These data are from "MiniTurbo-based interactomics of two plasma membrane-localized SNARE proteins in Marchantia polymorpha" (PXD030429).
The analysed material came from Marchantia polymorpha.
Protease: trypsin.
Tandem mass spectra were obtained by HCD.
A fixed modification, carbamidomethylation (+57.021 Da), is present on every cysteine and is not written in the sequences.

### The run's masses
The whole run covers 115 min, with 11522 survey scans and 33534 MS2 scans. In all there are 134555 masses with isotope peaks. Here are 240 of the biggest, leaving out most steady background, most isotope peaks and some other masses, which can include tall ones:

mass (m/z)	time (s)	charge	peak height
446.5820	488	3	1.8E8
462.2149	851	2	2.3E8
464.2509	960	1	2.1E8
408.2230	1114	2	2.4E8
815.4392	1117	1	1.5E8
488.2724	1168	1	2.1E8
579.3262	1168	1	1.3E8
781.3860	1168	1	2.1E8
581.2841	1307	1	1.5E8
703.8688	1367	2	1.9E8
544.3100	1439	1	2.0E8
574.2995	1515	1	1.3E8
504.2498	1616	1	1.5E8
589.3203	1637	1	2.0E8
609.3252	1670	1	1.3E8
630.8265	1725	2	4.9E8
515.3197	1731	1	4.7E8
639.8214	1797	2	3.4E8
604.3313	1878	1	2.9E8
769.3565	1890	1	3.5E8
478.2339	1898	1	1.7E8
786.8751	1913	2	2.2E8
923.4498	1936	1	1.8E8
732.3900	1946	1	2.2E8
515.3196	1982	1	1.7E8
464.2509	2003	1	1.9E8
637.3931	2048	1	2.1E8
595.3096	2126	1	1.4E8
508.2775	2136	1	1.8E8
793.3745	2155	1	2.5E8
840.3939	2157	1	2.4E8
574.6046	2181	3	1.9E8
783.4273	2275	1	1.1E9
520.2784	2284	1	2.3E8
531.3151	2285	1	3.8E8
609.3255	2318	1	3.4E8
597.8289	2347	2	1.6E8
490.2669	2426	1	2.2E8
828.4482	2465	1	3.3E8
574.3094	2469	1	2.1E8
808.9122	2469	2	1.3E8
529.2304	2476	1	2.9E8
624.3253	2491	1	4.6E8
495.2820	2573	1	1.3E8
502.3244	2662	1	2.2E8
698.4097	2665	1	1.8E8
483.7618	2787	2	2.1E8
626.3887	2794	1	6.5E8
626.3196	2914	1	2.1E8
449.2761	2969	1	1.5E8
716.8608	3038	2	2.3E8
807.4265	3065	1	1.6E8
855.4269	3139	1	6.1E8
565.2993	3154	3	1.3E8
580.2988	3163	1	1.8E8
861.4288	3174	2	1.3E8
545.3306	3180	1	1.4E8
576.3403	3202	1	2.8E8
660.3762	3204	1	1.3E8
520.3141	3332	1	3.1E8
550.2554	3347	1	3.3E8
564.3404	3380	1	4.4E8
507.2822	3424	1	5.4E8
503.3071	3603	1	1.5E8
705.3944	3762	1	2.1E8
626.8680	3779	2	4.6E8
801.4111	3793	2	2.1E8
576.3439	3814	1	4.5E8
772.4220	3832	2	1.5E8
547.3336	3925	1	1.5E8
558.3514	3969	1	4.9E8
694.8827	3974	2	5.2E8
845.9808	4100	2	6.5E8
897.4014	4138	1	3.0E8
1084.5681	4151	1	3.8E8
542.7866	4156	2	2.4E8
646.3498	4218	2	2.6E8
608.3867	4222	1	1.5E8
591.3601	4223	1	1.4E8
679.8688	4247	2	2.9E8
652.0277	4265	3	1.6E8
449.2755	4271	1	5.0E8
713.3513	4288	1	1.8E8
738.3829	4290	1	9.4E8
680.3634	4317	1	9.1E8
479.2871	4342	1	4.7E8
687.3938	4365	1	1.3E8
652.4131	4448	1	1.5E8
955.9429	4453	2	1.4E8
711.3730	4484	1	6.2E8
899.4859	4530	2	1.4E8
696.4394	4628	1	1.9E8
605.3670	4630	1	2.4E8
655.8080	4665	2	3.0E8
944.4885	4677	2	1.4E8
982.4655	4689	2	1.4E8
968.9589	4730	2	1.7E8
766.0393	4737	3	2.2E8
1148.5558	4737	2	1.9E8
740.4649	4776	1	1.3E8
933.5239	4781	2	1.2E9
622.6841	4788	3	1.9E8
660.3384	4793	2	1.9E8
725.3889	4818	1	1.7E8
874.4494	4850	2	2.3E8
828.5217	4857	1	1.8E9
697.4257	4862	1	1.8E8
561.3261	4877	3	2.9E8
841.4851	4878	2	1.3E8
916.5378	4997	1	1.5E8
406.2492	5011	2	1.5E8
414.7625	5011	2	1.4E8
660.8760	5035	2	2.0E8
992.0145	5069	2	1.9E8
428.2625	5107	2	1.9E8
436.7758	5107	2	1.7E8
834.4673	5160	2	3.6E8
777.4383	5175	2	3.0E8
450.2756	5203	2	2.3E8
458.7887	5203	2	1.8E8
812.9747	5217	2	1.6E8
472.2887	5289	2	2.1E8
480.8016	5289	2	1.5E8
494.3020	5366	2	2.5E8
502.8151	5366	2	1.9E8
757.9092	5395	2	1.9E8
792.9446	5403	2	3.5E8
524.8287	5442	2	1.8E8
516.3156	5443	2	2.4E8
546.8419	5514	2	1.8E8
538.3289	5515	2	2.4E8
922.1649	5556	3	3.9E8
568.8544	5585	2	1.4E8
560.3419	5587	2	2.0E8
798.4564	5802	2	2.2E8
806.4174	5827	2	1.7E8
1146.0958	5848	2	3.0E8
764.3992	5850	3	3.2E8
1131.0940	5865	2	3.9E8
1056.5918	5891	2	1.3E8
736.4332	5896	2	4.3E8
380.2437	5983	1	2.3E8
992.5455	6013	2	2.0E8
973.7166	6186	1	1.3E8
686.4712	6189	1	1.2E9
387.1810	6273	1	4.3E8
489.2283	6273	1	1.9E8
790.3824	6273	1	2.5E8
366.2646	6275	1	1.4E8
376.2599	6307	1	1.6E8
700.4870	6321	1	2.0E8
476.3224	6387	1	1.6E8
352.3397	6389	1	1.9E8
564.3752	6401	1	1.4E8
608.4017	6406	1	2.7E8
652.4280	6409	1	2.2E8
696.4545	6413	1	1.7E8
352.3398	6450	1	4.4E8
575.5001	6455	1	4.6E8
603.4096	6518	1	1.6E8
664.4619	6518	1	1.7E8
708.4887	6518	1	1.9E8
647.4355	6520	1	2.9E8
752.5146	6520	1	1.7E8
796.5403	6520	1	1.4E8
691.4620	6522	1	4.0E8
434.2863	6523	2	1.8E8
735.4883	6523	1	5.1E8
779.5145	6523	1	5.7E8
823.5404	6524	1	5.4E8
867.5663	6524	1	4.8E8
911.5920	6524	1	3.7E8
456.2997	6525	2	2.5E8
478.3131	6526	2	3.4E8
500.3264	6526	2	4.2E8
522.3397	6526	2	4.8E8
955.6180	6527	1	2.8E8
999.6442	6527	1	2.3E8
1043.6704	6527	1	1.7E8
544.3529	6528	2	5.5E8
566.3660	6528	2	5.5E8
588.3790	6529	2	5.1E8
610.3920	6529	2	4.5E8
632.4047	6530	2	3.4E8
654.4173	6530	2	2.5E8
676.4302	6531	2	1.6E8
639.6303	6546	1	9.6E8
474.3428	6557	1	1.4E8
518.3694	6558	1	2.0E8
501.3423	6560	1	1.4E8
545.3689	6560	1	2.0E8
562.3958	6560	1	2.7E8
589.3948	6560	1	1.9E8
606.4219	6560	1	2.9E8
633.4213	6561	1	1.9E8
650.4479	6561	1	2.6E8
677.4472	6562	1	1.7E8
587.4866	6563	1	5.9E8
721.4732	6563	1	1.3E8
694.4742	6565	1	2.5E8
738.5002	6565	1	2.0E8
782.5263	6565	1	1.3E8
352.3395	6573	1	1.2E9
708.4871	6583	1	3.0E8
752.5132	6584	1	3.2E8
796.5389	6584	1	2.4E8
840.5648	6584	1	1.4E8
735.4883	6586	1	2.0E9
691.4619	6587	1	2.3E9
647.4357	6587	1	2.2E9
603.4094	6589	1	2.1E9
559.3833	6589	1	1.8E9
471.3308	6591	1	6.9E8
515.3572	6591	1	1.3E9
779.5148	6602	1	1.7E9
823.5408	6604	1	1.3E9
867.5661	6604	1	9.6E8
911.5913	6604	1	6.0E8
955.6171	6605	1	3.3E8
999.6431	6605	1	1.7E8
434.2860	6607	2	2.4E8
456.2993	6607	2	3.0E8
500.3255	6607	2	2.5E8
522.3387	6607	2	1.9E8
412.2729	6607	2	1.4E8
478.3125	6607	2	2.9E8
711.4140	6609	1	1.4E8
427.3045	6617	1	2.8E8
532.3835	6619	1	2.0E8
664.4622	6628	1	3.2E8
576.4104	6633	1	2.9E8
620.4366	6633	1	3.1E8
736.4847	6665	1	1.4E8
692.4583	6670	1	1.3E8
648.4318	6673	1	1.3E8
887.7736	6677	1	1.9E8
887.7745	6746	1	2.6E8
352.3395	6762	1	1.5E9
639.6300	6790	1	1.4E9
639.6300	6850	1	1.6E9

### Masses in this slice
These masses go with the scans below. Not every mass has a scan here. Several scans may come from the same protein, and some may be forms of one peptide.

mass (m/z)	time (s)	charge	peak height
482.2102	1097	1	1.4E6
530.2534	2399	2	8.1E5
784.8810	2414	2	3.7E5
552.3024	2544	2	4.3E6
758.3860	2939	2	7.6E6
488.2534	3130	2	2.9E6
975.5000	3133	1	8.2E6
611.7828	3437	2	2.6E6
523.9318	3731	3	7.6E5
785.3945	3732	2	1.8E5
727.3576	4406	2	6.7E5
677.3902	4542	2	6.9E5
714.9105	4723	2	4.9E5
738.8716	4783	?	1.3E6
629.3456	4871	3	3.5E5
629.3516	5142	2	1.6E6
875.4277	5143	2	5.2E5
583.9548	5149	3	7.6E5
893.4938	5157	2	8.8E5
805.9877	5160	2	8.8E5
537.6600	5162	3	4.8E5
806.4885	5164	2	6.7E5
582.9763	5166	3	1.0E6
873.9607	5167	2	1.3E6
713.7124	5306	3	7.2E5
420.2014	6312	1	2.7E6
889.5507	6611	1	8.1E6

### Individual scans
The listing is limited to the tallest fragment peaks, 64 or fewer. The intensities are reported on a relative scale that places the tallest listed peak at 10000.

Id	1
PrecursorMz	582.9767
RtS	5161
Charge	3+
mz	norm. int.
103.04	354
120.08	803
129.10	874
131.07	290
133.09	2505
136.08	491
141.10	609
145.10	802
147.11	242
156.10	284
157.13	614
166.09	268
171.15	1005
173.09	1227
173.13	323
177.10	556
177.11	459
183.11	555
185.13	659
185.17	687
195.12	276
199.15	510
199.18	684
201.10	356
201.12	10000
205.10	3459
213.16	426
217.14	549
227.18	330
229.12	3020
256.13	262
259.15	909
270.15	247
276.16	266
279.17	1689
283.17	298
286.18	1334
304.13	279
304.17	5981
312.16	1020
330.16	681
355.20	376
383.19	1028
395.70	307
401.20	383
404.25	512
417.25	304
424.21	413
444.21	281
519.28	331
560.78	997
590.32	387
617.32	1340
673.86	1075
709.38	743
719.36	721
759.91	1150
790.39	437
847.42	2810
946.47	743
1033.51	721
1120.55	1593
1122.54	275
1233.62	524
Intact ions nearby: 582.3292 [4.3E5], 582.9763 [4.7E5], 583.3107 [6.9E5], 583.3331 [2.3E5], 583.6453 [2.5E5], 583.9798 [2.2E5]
Match: DLTAILSSVGAEADKEK, probability 99%
Protein: Uncharacterized protein (AXG93_1130s1180, A0A176VIV8)
Fragment ions: 129.10 -> y1-H2O; 145.10 -> int TA-CO; 147.11 -> y1; 157.13 -> int AI-CO; 173.09 -> int TA; 185.13 -> int AI; 199.18 -> int IL-CO; 201.12 -> a2; 227.18 -> int IL; 229.12 -> b2; 276.16 -> y2; 286.18 -> int LTA; 312.16 -> b3-H2O; 330.16 -> b3; 383.19 -> b4-H2O; 395.70 -> y7++; 401.20 -> b4; 404.25 -> y3; 424.21 -> y8++; 444.21 -> int EADK; 519.28 -> y4; 560.78 -> y11++; 590.32 -> y5; 617.32 -> y12++; 673.86 -> y13++; 709.38 -> y14++; 719.36 -> y6; 759.91 -> y15++; 790.39 -> y7; 847.42 -> y8; 946.47 -> y9; 1033.51 -> y10; 1120.55 -> y11; 1233.62 -> y12

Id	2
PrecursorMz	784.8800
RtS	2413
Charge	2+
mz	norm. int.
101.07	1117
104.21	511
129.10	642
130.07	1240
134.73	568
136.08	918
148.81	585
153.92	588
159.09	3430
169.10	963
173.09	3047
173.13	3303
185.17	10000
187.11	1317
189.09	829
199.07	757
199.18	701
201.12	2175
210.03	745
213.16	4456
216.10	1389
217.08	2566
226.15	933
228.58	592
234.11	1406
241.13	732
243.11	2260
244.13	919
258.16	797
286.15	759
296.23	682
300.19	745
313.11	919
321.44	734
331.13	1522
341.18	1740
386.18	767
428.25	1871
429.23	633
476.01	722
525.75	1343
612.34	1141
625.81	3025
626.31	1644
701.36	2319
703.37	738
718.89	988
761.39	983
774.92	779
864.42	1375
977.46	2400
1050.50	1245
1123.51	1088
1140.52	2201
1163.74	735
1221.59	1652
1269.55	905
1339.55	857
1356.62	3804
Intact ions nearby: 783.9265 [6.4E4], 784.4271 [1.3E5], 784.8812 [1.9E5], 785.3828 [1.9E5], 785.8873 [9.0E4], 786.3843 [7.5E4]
Match: LVSEYTDRTGVNQS, probability 99%
Protein: Uncharacterized protein (Mp_7g13400, A0AAF6BZ56)
Fragment ions: 101.07 -> imm(Q); 136.08 -> imm(Y); 169.10 -> int VS-H2O; 185.17 -> a2; 187.11 -> int VS; 213.16 -> b2; 216.10 -> y2-H2O; 217.08 -> y2-NH3; 234.11 -> y2; 300.19 -> b3; 331.13 -> y3-NH3; 429.23 -> b4; 761.39 -> y7; 977.46 -> y9; 1123.51 -> y10-NH3; 1140.52 -> y10; 1221.59 -> b11; 1269.55 -> y11; 1339.55 -> y12-NH3; 1356.62 -> y12

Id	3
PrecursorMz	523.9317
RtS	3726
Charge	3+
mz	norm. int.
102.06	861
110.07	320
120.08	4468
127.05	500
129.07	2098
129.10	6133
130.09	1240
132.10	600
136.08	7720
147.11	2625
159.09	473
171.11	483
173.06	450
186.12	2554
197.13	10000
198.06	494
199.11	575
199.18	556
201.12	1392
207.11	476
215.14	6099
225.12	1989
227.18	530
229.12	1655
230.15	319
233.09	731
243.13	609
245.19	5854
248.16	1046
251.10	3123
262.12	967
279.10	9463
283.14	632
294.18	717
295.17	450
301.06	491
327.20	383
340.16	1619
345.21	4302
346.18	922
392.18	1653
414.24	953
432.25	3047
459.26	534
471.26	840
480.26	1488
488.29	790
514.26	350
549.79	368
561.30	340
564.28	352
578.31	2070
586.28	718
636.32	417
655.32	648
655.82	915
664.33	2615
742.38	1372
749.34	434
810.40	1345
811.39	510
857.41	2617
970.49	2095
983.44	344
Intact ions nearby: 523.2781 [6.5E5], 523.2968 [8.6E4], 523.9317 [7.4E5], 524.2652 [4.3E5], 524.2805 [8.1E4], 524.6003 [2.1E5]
Match: EIGDGKIDYFSPTK, probability 99%
Protein: Small ribosomal subunit protein bS1m (RPS1, P26863)
Fragment ions: 102.06 -> a1; 120.08 -> imm(F); 129.10 -> y1-H2O; 130.09 -> y1-NH3; 136.08 -> imm(Y); 147.11 -> y1; 171.11 -> int IG; 173.06 -> int GD; 186.12 -> int GK; 199.11 -> int PT; 201.12 -> int ID-CO; 215.14 -> a2; 225.12 -> b2-H2O; 229.12 -> int ID; 230.15 -> y2-H2O; 243.13 -> b2; 248.16 -> y2; 251.10 -> int DY-CO; 279.10 -> int DY; 327.20 -> y3-H2O; 345.21 -> y3; 392.18 -> int IDY; 414.24 -> y4-H2O; 432.25 -> y4; 549.79 -> y9++; 561.30 -> y5-H2O; 578.31 -> y10++; 655.32 -> y12-H2O++; 655.82 -> y12-NH3++; 664.33 -> y12++; 742.38 -> y6; 810.40 -> b8-H2O; 857.41 -> y7; 970.49 -> y8

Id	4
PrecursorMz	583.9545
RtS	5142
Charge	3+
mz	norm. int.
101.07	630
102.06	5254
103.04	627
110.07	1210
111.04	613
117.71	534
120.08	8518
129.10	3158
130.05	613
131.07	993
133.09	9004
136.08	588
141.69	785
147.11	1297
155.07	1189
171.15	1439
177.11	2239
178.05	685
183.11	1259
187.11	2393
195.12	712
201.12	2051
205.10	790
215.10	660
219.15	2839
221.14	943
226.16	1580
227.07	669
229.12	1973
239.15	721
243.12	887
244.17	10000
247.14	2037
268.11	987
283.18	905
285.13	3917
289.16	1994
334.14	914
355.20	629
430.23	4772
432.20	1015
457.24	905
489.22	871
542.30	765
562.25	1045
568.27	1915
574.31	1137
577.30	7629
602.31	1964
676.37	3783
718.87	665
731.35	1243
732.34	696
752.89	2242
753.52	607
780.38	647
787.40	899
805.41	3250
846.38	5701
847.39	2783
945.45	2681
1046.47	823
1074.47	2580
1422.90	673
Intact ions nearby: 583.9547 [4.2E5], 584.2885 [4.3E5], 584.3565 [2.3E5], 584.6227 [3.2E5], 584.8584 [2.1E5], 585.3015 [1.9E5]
Match: FHFGIEDVEVFGEPK, probability 99%
Protein: Small ribosomal subunit protein bS1m (RPS1, P26863)
Fragment ions: 102.06 -> imm(E); 110.07 -> imm(H); 120.08 -> imm(F); 129.10 -> y1-H2O; 147.11 -> y1; 187.11 -> y3++; 201.12 -> int VE-CO; 205.10 -> int FG; 215.10 -> int DV; 219.15 -> int VF-CO; 226.16 -> y2-H2O; 229.12 -> int VE; 244.17 -> y2; 247.14 -> int VF; 285.13 -> b2; 289.16 -> y5++; 334.14 -> int FGE; 355.20 -> y3-H2O; 430.23 -> y4; 432.20 -> b3; 489.22 -> b4; 574.31 -> a5; 577.30 -> y5; 602.31 -> b5; 676.37 -> y6; 731.35 -> b6; 787.40 -> y7-H2O; 805.41 -> y7; 846.38 -> b7; 945.45 -> b8

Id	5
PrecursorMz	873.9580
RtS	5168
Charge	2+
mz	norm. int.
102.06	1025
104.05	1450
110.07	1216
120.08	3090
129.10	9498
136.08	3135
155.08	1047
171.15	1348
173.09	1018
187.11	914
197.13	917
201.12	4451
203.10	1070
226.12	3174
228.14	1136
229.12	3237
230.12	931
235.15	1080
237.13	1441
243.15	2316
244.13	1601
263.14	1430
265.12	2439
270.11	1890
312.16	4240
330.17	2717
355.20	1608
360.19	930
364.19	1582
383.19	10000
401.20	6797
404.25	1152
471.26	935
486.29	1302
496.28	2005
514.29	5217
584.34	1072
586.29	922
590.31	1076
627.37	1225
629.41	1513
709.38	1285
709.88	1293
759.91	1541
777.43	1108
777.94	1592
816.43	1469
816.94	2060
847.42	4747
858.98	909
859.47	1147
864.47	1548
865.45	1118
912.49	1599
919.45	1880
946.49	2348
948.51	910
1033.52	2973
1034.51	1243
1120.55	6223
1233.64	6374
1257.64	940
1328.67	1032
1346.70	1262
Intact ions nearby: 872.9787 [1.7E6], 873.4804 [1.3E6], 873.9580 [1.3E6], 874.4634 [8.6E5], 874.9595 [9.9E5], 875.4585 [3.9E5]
Same neutral mass as scan 1, in a different charge state and at about the same time. The peaks in common include scan 1's y5, y8, y9, y10, y11, y12, y14++ and y15++.
Match: DLTAILSSVGAEADKEK, probability 99%
Protein: Uncharacterized protein (AXG93_1130s1180, A0A176VIV8)
Fragment ions: 102.06 -> imm(E); 129.10 -> y1-H2O; 155.08 -> int TA-H2O; 173.09 -> int TA; 187.11 -> int SV; 201.12 -> a2; 228.14 -> int VGA; 229.12 -> b2; 244.13 -> int DK; 312.16 -> b3-H2O; 330.17 -> b3; 383.19 -> b4-H2O; 401.20 -> b4; 404.25 -> y3; 486.29 -> a5; 496.28 -> b5-H2O; 514.29 -> b5; 590.31 -> y5; 627.37 -> b6; 709.38 -> y14++; 709.88 -> y14++ 13C; 759.91 -> y15++; 847.42 -> y8; 865.45 -> precursor-NH3++; 946.49 -> y9; 1033.52 -> y10; 1120.55 -> y11; 1233.64 -> y12

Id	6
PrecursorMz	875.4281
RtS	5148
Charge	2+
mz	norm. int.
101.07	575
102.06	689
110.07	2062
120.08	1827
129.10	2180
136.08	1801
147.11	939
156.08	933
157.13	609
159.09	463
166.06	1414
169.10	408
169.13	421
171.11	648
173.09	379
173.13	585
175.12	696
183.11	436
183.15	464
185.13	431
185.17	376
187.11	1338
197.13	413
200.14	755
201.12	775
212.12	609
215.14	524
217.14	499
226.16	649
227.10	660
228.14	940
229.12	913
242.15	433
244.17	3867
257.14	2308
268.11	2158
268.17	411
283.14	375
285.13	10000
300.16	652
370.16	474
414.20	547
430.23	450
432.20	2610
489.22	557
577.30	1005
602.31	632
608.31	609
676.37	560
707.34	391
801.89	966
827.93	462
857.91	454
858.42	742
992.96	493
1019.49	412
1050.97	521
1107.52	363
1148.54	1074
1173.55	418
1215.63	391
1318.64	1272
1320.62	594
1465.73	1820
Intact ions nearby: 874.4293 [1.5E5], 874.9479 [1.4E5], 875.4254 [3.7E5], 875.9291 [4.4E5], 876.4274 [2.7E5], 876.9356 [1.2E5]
Same neutral mass as scan 4, in a different charge state and at about the same time. Shared peaks include that scan's b3, b4, b5, y1, y2, y4, y5 and y6.
Match: FHFGIEDVEVFGEPK, probability 99%
Protein: Small ribosomal subunit protein bS1m (RPS1, P26863)
Fragment ions: 102.06 -> imm(E); 110.07 -> imm(H); 120.08 -> imm(F); 129.10 -> y1-H2O; 147.11 -> y1; 171.11 -> int GI; 201.12 -> int VE-CO; 226.16 -> y2-H2O; 227.10 -> int EP; 229.12 -> int VE; 244.17 -> y2; 257.14 -> a2; 285.13 -> b2; 300.16 -> int GIE; 414.20 -> b3-H2O; 430.23 -> y4; 432.20 -> b3; 489.22 -> b4; 577.30 -> y5; 602.31 -> b5; 676.37 -> y6; 801.89 -> y14++; 1019.49 -> y9; 1148.54 -> y10; 1173.55 -> b10; 1318.64 -> y12; 1320.62 -> b11; 1465.73 -> y13

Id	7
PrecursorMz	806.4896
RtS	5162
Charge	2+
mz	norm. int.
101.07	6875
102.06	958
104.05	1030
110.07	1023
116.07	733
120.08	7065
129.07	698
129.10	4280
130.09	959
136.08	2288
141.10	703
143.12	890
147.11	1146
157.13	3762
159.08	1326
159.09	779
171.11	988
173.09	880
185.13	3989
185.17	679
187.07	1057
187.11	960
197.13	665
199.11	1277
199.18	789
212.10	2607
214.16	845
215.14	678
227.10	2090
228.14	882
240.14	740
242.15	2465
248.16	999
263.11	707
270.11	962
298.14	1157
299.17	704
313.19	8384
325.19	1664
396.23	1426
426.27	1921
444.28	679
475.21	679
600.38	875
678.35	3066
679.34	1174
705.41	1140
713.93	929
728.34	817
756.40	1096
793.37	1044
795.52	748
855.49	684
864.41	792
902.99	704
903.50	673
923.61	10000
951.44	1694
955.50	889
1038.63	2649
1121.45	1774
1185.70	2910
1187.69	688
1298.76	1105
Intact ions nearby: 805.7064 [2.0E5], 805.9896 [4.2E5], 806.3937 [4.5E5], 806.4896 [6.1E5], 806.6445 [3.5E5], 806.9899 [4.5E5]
Match: ALQLFDPLLRPSLK via the M+1 peak, probability 99%
Protein: Small ribosomal subunit protein uS9c (AXG93_3437s1000, A0A176W0Q6)
Fragment ions: 101.07 -> imm(Q); 120.08 -> imm(F); 129.10 -> y1-H2O; 130.09 -> y1-NH3; 147.11 -> y1; 157.13 -> a2; 185.13 -> b2; 214.16 -> int LQ-CO; 242.15 -> int LQ; 263.11 -> int FD; 313.19 -> b3; 426.27 -> b4; 444.28 -> y4; 600.38 -> y5; 705.41 -> y12-NH3++; 713.93 -> y12++; 923.61 -> y8; 1038.63 -> y9; 1185.70 -> y10

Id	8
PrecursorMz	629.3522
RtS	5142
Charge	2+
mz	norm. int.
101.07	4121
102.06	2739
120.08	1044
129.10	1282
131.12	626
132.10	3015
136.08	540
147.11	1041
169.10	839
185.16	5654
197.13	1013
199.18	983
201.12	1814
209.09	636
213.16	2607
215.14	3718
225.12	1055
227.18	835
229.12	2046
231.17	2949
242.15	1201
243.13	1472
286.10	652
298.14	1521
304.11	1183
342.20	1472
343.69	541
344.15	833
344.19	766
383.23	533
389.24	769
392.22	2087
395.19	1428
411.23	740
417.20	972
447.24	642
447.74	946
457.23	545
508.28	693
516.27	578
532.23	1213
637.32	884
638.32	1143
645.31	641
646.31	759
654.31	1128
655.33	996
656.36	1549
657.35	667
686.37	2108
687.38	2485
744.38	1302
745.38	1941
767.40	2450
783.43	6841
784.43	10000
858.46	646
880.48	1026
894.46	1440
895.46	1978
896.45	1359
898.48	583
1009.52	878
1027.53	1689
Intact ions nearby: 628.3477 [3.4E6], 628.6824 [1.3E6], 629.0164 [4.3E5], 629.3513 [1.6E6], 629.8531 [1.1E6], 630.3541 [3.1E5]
Match: ELEGKDILEVL, probability 35%; ELEGKDILEVI, probability 35%
Protein: Uncharacterized protein (AXG93_1130s1180, A0A176VIV8), if the peptide is right
Fragment ions (best match): 102.06 -> a1; 132.10 -> y1; 213.16 -> y2-H2O; 215.14 -> a2; 225.12 -> b2-H2O; 231.17 -> y2; 243.13 -> b2; 342.20 -> y3-H2O; 508.28 -> y9++; 654.31 -> b6-H2O; 767.40 -> b7-H2O; 880.48 -> b8-H2O; 898.48 -> b8; 1009.52 -> b9-H2O; 1027.53 -> b9

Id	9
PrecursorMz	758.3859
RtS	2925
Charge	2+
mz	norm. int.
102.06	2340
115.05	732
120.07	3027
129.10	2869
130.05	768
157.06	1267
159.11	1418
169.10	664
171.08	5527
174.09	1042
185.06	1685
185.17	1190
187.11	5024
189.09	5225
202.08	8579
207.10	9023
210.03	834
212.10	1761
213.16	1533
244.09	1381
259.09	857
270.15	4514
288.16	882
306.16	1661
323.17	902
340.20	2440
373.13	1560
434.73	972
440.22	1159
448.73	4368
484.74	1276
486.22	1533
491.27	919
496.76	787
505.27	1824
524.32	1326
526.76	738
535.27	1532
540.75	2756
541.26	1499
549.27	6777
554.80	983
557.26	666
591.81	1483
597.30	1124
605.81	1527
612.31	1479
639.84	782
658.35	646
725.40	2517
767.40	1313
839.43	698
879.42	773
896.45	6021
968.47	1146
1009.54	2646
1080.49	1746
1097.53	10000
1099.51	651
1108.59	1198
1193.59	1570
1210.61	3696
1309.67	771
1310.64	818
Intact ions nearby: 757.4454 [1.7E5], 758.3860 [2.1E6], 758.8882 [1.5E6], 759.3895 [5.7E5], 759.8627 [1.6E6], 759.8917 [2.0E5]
Match: SNPNKALNEEIVST, probability 99%
Protein: Lunapark zinc ribbon domain-containing protein (AXG93_3217s1540, A0A176VWK3)
Fragment ions: 102.06 -> y1-H2O; 120.07 -> y1; 159.11 -> int VS-CO; 169.10 -> int VS-H2O; 174.09 -> a2; 185.06 -> b2-NH3; 185.17 -> int IV-CO; 187.11 -> int VS; 189.09 -> y2-H2O; 202.08 -> b2; 207.10 -> y2; 212.10 -> int NP; 213.16 -> int IV; 244.09 -> int NE; 259.09 -> int EE; 288.16 -> y3-H2O; 306.16 -> y3; 340.20 -> int PNK; 373.13 -> int NEE; 484.74 -> b9++; 486.22 -> int LNEE; 524.32 -> int PNKAL; 540.75 -> b10-NH3++; 549.27 -> b10++; 597.30 -> b11-NH3++; 605.81 -> b11++; 612.31 -> b6; 725.40 -> b7; 839.43 -> b8; 968.47 -> b9; 1080.49 -> b10-NH3; 1097.53 -> b10; 1193.59 -> b11-NH3; 1210.61 -> b11; 1309.67 -> b12

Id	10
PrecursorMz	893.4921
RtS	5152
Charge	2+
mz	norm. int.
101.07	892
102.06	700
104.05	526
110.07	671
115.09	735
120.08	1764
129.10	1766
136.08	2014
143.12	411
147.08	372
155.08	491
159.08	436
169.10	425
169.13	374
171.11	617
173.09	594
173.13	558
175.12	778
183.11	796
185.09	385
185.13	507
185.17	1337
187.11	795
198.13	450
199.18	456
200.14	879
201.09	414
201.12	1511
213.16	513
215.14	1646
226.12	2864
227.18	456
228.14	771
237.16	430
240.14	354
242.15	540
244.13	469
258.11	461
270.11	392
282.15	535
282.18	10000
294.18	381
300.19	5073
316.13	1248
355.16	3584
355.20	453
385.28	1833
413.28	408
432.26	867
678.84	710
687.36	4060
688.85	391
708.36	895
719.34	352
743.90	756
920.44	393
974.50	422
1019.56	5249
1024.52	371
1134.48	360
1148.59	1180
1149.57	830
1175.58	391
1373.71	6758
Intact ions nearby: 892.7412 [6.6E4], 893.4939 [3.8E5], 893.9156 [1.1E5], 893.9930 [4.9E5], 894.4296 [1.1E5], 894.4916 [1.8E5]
Match: LSVIPQEPTIFEGSLR, probability 99%
Protein: Uncharacterized protein (Mp_7g13400, A0AAF6BZ56)
Fragment ions: 101.07 -> imm(Q); 102.06 -> imm(E); 120.08 -> imm(F); 169.10 -> int SV-H2O; 173.13 -> a2; 175.12 -> y1; 183.11 -> b2-H2O; 185.17 -> int VI-CO; 187.11 -> int SV; 201.12 -> b2; 213.16 -> int VI; 215.14 -> int TI; 226.12 -> int PQ; 258.11 -> int QE; 282.18 -> b3-H2O; 300.19 -> b3; 355.16 -> int PQE; 385.28 -> a4; 413.28 -> b4; 432.26 -> y4; 678.84 -> y12-NH3++; 687.36 -> y12++; 708.36 -> y6; 743.90 -> y13++; 1019.56 -> y9; 1148.59 -> y10; 1373.71 -> y12

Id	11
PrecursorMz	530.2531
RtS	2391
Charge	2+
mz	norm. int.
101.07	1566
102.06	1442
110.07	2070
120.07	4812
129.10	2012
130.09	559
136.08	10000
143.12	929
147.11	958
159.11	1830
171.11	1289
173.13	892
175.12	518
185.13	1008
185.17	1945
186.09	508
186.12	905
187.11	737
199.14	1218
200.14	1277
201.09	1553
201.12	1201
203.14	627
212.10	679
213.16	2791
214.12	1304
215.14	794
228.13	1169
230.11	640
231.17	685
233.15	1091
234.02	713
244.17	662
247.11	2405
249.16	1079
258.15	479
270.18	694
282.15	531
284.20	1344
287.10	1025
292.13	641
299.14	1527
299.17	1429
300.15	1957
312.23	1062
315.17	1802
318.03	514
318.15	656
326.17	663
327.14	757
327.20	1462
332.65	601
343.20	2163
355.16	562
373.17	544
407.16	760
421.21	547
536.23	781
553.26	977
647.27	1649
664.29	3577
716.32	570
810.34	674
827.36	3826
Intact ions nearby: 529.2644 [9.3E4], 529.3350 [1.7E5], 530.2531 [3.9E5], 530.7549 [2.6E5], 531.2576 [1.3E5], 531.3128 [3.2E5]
Match: KEDYQYIT, probability 99%
Protein: Lunapark zinc ribbon domain-containing protein (AXG93_3217s1540, A0A176VWK3)
Fragment ions: 101.07 -> imm(Q); 102.06 -> y1-H2O; 120.07 -> y1; 136.08 -> imm(Y); 215.14 -> y2-H2O; 233.15 -> y2; 258.15 -> b2; 332.65 -> b5++; 355.16 -> b3-H2O; 373.17 -> b3; 407.16 -> int DYQ; 536.23 -> b4; 647.27 -> b5-NH3; 664.29 -> b5; 810.34 -> b6-NH3; 827.36 -> b6

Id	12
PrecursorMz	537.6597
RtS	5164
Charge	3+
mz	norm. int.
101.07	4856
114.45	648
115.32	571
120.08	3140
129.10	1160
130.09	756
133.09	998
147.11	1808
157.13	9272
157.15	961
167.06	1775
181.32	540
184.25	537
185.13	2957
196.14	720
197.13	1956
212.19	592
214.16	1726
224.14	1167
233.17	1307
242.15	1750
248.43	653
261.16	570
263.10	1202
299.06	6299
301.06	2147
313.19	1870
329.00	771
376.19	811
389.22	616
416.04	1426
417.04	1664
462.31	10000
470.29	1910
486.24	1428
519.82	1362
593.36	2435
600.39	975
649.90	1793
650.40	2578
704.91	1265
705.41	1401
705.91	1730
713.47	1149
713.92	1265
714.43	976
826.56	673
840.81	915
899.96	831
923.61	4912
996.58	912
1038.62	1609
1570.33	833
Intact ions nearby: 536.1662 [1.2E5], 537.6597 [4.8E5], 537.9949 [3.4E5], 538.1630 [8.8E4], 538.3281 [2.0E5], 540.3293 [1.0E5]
Match: ALQLFDPLLRPSLK, probability 99%
Protein: Small ribosomal subunit protein uS9c (AXG93_3437s1000, A0A176W0Q6)
Fragment ions: 101.07 -> imm(Q); 120.08 -> imm(F); 129.10 -> y1-H2O; 130.09 -> y1-NH3; 147.11 -> y1; 157.13 -> a2; 185.13 -> b2; 214.16 -> int LQ-CO; 233.17 -> int LF-CO; 242.15 -> int LQ; 261.16 -> int LF; 263.10 -> int FD; 313.19 -> b3; 376.19 -> int LFD; 389.22 -> int QLF; 462.31 -> y8++; 519.82 -> y9++; 593.36 -> y10++; 600.39 -> y5; 649.90 -> y11++; 650.40 -> y11++ 13C; 704.91 -> y12-H2O++; 705.41 -> y12-NH3++; 705.91 -> y12-NH3++ 13C; 713.47 -> y6; 713.92 -> y12++; 826.56 -> y7; 923.61 -> y8; 1038.62 -> y9

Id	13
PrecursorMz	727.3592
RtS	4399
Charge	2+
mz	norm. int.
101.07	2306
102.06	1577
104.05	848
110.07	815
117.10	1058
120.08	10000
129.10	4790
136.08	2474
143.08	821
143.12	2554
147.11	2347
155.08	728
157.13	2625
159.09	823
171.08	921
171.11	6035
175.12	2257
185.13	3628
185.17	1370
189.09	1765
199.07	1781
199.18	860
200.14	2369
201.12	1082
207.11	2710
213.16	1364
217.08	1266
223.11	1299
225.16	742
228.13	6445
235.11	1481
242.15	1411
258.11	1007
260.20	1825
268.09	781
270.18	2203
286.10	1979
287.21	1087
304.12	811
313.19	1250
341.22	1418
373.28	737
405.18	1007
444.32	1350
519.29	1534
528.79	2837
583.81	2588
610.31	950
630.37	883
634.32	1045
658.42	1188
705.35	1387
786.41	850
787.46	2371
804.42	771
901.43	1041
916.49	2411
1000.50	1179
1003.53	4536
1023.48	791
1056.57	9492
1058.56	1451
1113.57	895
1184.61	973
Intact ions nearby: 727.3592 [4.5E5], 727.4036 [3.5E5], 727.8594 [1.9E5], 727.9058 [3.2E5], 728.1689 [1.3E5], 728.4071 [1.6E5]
Match: ESSFSEEDVALLK, probability 99%
Protein: Sugar phosphate transporter domain-containing protein (AXG93_1962s1070, A0A176WDI1)
Fragment ions: 102.06 -> a1; 120.08 -> imm(F); 129.10 -> y1-H2O; 147.11 -> y1; 189.09 -> a2; 199.07 -> b2-H2O; 217.08 -> b2; 260.20 -> y2; 286.10 -> b3-H2O; 304.12 -> b3; 373.28 -> y3; 444.32 -> y4; 610.31 -> y11-H2O++; 658.42 -> y6; 787.46 -> y7; 916.49 -> y8; 1003.53 -> y9

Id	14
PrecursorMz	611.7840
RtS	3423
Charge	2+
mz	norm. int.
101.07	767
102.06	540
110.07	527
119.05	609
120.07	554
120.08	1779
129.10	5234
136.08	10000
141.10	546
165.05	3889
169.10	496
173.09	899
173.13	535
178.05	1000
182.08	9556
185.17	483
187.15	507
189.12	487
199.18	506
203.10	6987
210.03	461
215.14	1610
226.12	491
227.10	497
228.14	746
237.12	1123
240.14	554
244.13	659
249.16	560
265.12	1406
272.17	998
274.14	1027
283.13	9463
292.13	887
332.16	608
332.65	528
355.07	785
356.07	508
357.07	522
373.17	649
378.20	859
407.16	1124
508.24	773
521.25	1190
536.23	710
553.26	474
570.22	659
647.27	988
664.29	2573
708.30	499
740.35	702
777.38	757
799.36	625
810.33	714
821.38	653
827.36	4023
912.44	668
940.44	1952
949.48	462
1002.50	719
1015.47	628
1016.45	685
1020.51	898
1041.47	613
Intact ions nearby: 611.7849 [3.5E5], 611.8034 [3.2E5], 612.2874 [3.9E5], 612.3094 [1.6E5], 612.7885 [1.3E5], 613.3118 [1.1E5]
Relative to scan 11, this peptide measures about 163.06 Da heavier. Recurring here: scan 11's b3, b4, b5, b5++ and b6. Shifted by that mass: scan 11's y1 to 283.13 (y2 here).
Match: KEDYQYITY, probability 99%
Protein: Lunapark zinc ribbon domain-containing protein (AXG93_3217s1540, A0A176VWK3)
Fragment ions: 101.07 -> imm(Q); 102.06 -> imm(E); 136.08 -> imm(Y); 182.08 -> y1; 187.15 -> int IT-CO; 215.14 -> int IT; 240.14 -> b2-H2O; 265.12 -> y2-H2O; 283.13 -> y2; 292.13 -> int YQ; 332.65 -> b5++; 373.17 -> b3; 378.20 -> y3-H2O; 407.16 -> int DYQ; 508.24 -> a4; 521.25 -> b8++; 536.23 -> b4; 570.22 -> int DYQY; 647.27 -> b5-NH3; 664.29 -> b5; 799.36 -> a6; 810.33 -> b6-NH3; 827.36 -> b6; 940.44 -> b7

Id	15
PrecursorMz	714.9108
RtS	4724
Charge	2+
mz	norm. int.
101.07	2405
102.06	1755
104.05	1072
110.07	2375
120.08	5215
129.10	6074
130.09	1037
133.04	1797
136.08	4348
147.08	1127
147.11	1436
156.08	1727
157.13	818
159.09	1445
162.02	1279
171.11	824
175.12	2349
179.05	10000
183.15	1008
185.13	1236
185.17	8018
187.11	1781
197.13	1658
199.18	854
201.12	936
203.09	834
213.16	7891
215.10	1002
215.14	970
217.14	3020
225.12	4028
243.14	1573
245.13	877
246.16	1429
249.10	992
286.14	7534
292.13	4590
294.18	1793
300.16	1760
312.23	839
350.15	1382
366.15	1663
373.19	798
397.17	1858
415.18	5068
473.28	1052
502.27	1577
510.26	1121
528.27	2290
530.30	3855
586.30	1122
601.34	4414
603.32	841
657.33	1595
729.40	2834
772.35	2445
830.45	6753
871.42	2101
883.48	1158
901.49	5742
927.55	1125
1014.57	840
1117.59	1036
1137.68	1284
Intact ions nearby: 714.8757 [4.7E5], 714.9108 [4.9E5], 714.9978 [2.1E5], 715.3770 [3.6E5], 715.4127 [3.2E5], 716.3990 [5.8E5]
Match: VLVDTGLKTPIIC, probability 99%
Protein: Small ribosomal subunit protein bS1m (RPS1, P26863)
Fragment ions: 133.04 -> imm(C(cam)); 179.05 -> y1; 185.17 -> a2; 213.16 -> b2; 292.13 -> y2; 312.23 -> b3; 502.27 -> y4; 603.32 -> y5; 927.55 -> b9; 1117.59 -> y10; 1137.68 -> b11

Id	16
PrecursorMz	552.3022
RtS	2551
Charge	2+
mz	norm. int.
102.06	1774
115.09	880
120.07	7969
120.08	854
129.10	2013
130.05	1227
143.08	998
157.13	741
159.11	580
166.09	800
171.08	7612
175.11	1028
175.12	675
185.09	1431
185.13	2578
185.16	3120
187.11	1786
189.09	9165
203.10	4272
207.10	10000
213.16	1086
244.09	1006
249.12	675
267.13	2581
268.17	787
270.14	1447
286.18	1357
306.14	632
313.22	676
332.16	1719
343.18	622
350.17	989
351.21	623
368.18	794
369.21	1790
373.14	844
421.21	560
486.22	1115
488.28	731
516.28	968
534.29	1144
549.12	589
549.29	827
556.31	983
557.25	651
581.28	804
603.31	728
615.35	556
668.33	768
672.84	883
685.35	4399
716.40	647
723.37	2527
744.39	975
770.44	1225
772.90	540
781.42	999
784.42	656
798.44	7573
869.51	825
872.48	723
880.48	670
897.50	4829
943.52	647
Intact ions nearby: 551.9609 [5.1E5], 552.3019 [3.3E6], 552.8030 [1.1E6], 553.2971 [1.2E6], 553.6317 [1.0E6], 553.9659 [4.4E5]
Against scan 9, the neutral mass is about 412.17 Da lighter. Shared peaks include that scan's y1 and y2. Shifted by that mass, divided by the ion's charge: scan 9's b7 to 313.22 (b3 here), b9 to 556.31 (b5 here), b10 to 685.35 (b6 here), b10++ to 343.18 (b6++ here), b11 to 798.44 (b7 here).
Match: KALNEEIVST, probability 99%
Protein: Lunapark zinc ribbon domain-containing protein (AXG93_3217s1540, A0A176VWK3)
Fragment ions: 102.06 -> y1-H2O; 120.07 -> y1; 157.13 -> int AL-CO; 159.11 -> int VS-CO; 185.13 -> int AL; 185.16 -> int IV-CO; 187.11 -> int VS; 189.09 -> y2-H2O; 207.10 -> y2; 213.16 -> int IV; 244.09 -> int NE; 270.14 -> b5-NH3++; 313.22 -> b3; 343.18 -> b6++; 373.14 -> int NEE; 486.22 -> int LNEE; 556.31 -> b5; 668.33 -> b6-NH3; 685.35 -> b6; 770.44 -> a7; 798.44 -> b7; 869.51 -> a8; 880.48 -> b8-NH3; 897.50 -> b8

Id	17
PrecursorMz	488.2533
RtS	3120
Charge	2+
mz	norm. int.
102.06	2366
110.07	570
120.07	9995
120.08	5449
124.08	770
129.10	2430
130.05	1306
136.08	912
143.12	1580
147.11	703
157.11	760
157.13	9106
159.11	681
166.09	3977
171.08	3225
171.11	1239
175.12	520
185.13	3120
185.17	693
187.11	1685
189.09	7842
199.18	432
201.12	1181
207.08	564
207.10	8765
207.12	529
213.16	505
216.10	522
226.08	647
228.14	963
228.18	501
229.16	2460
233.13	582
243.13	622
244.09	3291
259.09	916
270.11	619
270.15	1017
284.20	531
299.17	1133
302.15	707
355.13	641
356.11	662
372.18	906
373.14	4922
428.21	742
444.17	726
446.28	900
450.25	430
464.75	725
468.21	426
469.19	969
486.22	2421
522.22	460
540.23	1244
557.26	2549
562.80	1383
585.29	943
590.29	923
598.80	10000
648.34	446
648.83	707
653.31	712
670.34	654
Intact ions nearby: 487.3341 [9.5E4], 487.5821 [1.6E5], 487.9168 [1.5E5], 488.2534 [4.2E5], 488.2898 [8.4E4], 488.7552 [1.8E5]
Against scan 16, the neutral mass is about 128.10 Da lighter. Recurring here: that scan's y1 and y2. Shifted by that mass: that scan's b3 to 185.13 (b2 here), b5 to 428.21 (b4 here), b6 to 557.26 (b5 here), b7 to 670.34 (b6 here).
Match: ALNEEIVST, probability 99%
Protein: Lunapark zinc ribbon domain-containing protein (AXG93_3217s1540, A0A176VWK3)
Fragment ions: 102.06 -> y1-H2O; 120.07 -> y1; 157.13 -> a2; 159.11 -> int VS-CO; 185.13 -> b2; 185.17 -> int IV-CO; 187.11 -> int VS; 189.09 -> y2-H2O; 207.10 -> y2; 213.16 -> int IV; 216.10 -> int NE-CO; 226.08 -> int NE-H2O; 228.14 -> int LN; 243.13 -> int EI; 244.09 -> int NE; 259.09 -> int EE; 299.17 -> b3; 355.13 -> int NEE-H2O; 372.18 -> int EEI; 373.14 -> int NEE; 428.21 -> b4; 486.22 -> int LNEE; 540.23 -> b5-NH3; 557.26 -> b5; 653.31 -> b6-NH3; 670.34 -> b6

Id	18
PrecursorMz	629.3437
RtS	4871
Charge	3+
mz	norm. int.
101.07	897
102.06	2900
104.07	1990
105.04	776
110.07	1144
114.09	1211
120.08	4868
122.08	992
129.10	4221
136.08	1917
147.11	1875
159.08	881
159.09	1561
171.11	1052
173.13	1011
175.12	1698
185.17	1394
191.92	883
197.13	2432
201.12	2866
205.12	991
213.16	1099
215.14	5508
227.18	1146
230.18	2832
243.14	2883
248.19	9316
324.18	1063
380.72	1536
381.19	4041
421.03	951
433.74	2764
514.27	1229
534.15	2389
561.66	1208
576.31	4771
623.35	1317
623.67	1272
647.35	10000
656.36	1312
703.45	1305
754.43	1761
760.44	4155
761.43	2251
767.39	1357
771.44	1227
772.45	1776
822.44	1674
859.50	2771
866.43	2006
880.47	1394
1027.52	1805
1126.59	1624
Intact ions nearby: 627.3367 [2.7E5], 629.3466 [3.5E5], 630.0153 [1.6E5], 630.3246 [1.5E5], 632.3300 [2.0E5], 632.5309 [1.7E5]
Match: ELEGKDILEVLASGREK, probability 85%; ELEGKDILEVIASGREK, probability 5%
Protein: Uncharacterized protein (AXG93_1130s1180, A0A176VIV8)
Fragment ions (best match): 102.06 -> a1; 129.10 -> y1-H2O; 147.11 -> y1; 159.08 -> int AS; 185.17 -> int VL-CO; 213.16 -> int VL; 215.14 -> a2; 227.18 -> int IL; 243.14 -> b2; 324.18 -> y6++; 380.72 -> y7++; 514.27 -> b9++; 576.31 -> y5; 623.35 -> precursor-H2O+++; 623.67 -> precursor-NH3+++; 647.35 -> y6; 656.36 -> y12-H2O++; 760.44 -> y7; 767.39 -> b7-H2O; 822.44 -> y15++; 859.50 -> y8; 880.47 -> b8-H2O; 1027.52 -> b9; 1126.59 -> b10

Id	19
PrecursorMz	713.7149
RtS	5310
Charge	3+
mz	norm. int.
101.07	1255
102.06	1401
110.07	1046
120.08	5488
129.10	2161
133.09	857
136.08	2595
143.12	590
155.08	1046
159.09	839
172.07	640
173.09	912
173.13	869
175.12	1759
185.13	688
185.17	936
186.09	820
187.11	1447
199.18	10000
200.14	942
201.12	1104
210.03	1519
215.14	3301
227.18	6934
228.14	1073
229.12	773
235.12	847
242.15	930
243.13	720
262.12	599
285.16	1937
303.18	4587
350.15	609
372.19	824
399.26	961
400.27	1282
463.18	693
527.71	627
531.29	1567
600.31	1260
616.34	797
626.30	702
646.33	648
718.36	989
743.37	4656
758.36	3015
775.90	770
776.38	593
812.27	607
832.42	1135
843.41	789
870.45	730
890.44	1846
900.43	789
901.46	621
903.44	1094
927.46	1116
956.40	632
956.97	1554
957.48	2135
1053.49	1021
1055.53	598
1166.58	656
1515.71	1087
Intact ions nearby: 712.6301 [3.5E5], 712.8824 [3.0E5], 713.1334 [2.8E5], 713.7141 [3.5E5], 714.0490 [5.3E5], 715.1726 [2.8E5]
Match: IIINGLPHDLYFPDIDQR, probability 99%
Protein: Small ribosomal subunit protein uS9c (AXG93_3437s1000, A0A176W0Q6)
Fragment ions: 101.07 -> imm(Q); 110.07 -> imm(H); 120.08 -> imm(F); 136.08 -> imm(Y); 172.07 -> int NG; 175.12 -> y1; 199.18 -> a2; 200.14 -> int IN-CO; 201.12 -> int DL-CO; 227.18 -> b2; 228.14 -> int IN; 229.12 -> int DL; 235.12 -> int PH; 285.16 -> int ING; 303.18 -> y2; 372.19 -> y6++; 531.29 -> y4; 616.34 -> b11-H2O++; 743.37 -> y6; 758.36 -> y12++; 843.41 -> y14++; 890.44 -> y7; 900.43 -> y15++; 956.97 -> y16++; 957.48 -> y16++ 13C; 1053.49 -> y8; 1166.58 -> y9; 1515.71 -> y12

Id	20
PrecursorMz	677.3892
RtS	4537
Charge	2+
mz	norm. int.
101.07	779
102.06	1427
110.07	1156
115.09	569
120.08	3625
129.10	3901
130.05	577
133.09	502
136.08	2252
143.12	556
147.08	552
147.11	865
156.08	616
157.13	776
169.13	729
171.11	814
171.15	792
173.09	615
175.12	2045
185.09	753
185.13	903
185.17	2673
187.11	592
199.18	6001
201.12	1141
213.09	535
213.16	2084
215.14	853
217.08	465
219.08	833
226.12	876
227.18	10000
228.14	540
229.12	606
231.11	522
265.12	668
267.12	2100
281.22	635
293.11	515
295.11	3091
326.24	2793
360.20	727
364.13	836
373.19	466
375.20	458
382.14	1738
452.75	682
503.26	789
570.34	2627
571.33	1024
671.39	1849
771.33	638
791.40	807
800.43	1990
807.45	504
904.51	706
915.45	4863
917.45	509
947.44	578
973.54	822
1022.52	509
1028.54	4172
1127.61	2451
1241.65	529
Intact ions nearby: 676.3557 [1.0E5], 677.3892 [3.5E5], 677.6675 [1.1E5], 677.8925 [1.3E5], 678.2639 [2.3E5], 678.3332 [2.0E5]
Match: ILVLDETPIGQR, probability 99%
Protein: Activator of Hsp90 ATPase AHSA1-like N-terminal domain-containing protein (AXG93_4022s1090, A0A176VZB0)
Fragment ions: 101.07 -> imm(Q); 102.06 -> imm(E); 143.12 -> int IG-CO; 171.11 -> int IG; 175.12 -> y1; 185.17 -> int LV-CO; 199.18 -> a2; 201.12 -> int LD-CO; 213.16 -> int LV; 227.18 -> b2; 229.12 -> int LD; 326.24 -> b3; 360.20 -> y3; 570.34 -> y5; 671.39 -> y6; 800.43 -> y7; 915.45 -> y8; 1028.54 -> y9; 1127.61 -> y10

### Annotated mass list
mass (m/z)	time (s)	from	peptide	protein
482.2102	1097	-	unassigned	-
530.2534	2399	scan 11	KEDYQYIT	Lunapark zinc ribbon domain-containing protein (A0A176VWK3)
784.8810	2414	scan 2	LVSEYTDRTGVNQS	Uncharacterized protein (A0AAF6BZ56)
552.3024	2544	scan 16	KALNEEIVST	Lunapark zinc ribbon domain-containing protein (A0A176VWK3)
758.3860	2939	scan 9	SNPNKALNEEIVST	Lunapark zinc ribbon domain-containing protein (A0A176VWK3)
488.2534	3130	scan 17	ALNEEIVST	Lunapark zinc ribbon domain-containing protein (A0A176VWK3)
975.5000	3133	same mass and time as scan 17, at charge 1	ALNEEIVST	Lunapark zinc ribbon domain-containing protein (A0A176VWK3)
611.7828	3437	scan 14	KEDYQYITY	Lunapark zinc ribbon domain-containing protein (A0A176VWK3)
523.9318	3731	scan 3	EIGDGKIDYFSPTK	RPS1
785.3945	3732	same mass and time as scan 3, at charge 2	EIGDGKIDYFSPTK	RPS1
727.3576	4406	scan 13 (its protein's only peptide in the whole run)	ESSFSEEDVALLK	Sugar phosphate transporter domain-containing protein (A0A176WDI1) (rests on one peptide)
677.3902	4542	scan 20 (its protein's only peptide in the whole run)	ILVLDETPIGQR	Activator of Hsp90 ATPase AHSA1-like N-terminal domain-containing protein (A0A176VZB0) (rests on one peptide)
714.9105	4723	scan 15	VLVDTGLKTPIIC	RPS1
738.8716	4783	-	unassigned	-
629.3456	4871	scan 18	ELEGKDILEVLASGREK	Uncharacterized protein (A0A176VIV8)
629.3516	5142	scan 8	ELEGKDILEVL (only a guess)	Uncharacterized protein (A0A176VIV8), if the peptide is right
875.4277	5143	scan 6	FHFGIEDVEVFGEPK	RPS1
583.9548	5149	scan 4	FHFGIEDVEVFGEPK	RPS1
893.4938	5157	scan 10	LSVIPQEPTIFEGSLR	Uncharacterized protein (A0AAF6BZ56)
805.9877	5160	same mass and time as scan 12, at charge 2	ALQLFDPLLRPSLK	Small ribosomal subunit protein uS9c (A0A176W0Q6)
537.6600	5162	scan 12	ALQLFDPLLRPSLK	Small ribosomal subunit protein uS9c (A0A176W0Q6)
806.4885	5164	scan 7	ALQLFDPLLRPSLK via the M+1 peak	Small ribosomal subunit protein uS9c (A0A176W0Q6)
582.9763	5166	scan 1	DLTAILSSVGAEADKEK	Uncharacterized protein (A0A176VIV8)
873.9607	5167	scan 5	DLTAILSSVGAEADKEK	Uncharacterized protein (A0A176VIV8)
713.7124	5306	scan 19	IIINGLPHDLYFPDIDQR	Small ribosomal subunit protein uS9c (A0A176W0Q6)
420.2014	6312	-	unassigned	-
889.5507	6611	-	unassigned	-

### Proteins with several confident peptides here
- Scans 1, 5 and 18: 2 peptides of Uncharacterized protein (AXG93_1130s1180, A0A176VIV8). These scans cover residues 22-38 and 45-61 of its 117 residues. Scan 8 may belong here too.
- Scans 2 and 10: 2 peptides of Uncharacterized protein (Mp_7g13400, A0AAF6BZ56). These scans cover residues 1319-1334 and 1474-1487 of its 1487 residues.
- Scans 3, 4, 6 and 15: 3 peptides of Small ribosomal subunit protein bS1m (RPS1, P26863). These scans cover residues 34-46, 62-76 and 164-177 of its 270 residues.
- Scans 7, 12 and 19: 2 peptides of Small ribosomal subunit protein uS9c (AXG93_3437s1000, A0A176W0Q6). These scans cover residues 186-203 and 244-257 of its 288 residues.
- Scans 9, 11, 14, 16 and 17: 5 peptides of Lunapark zinc ribbon domain-containing protein (AXG93_3217s1540, A0A176VWK3). These scans cover residues 338-346 and 412-425 of its 425 residues.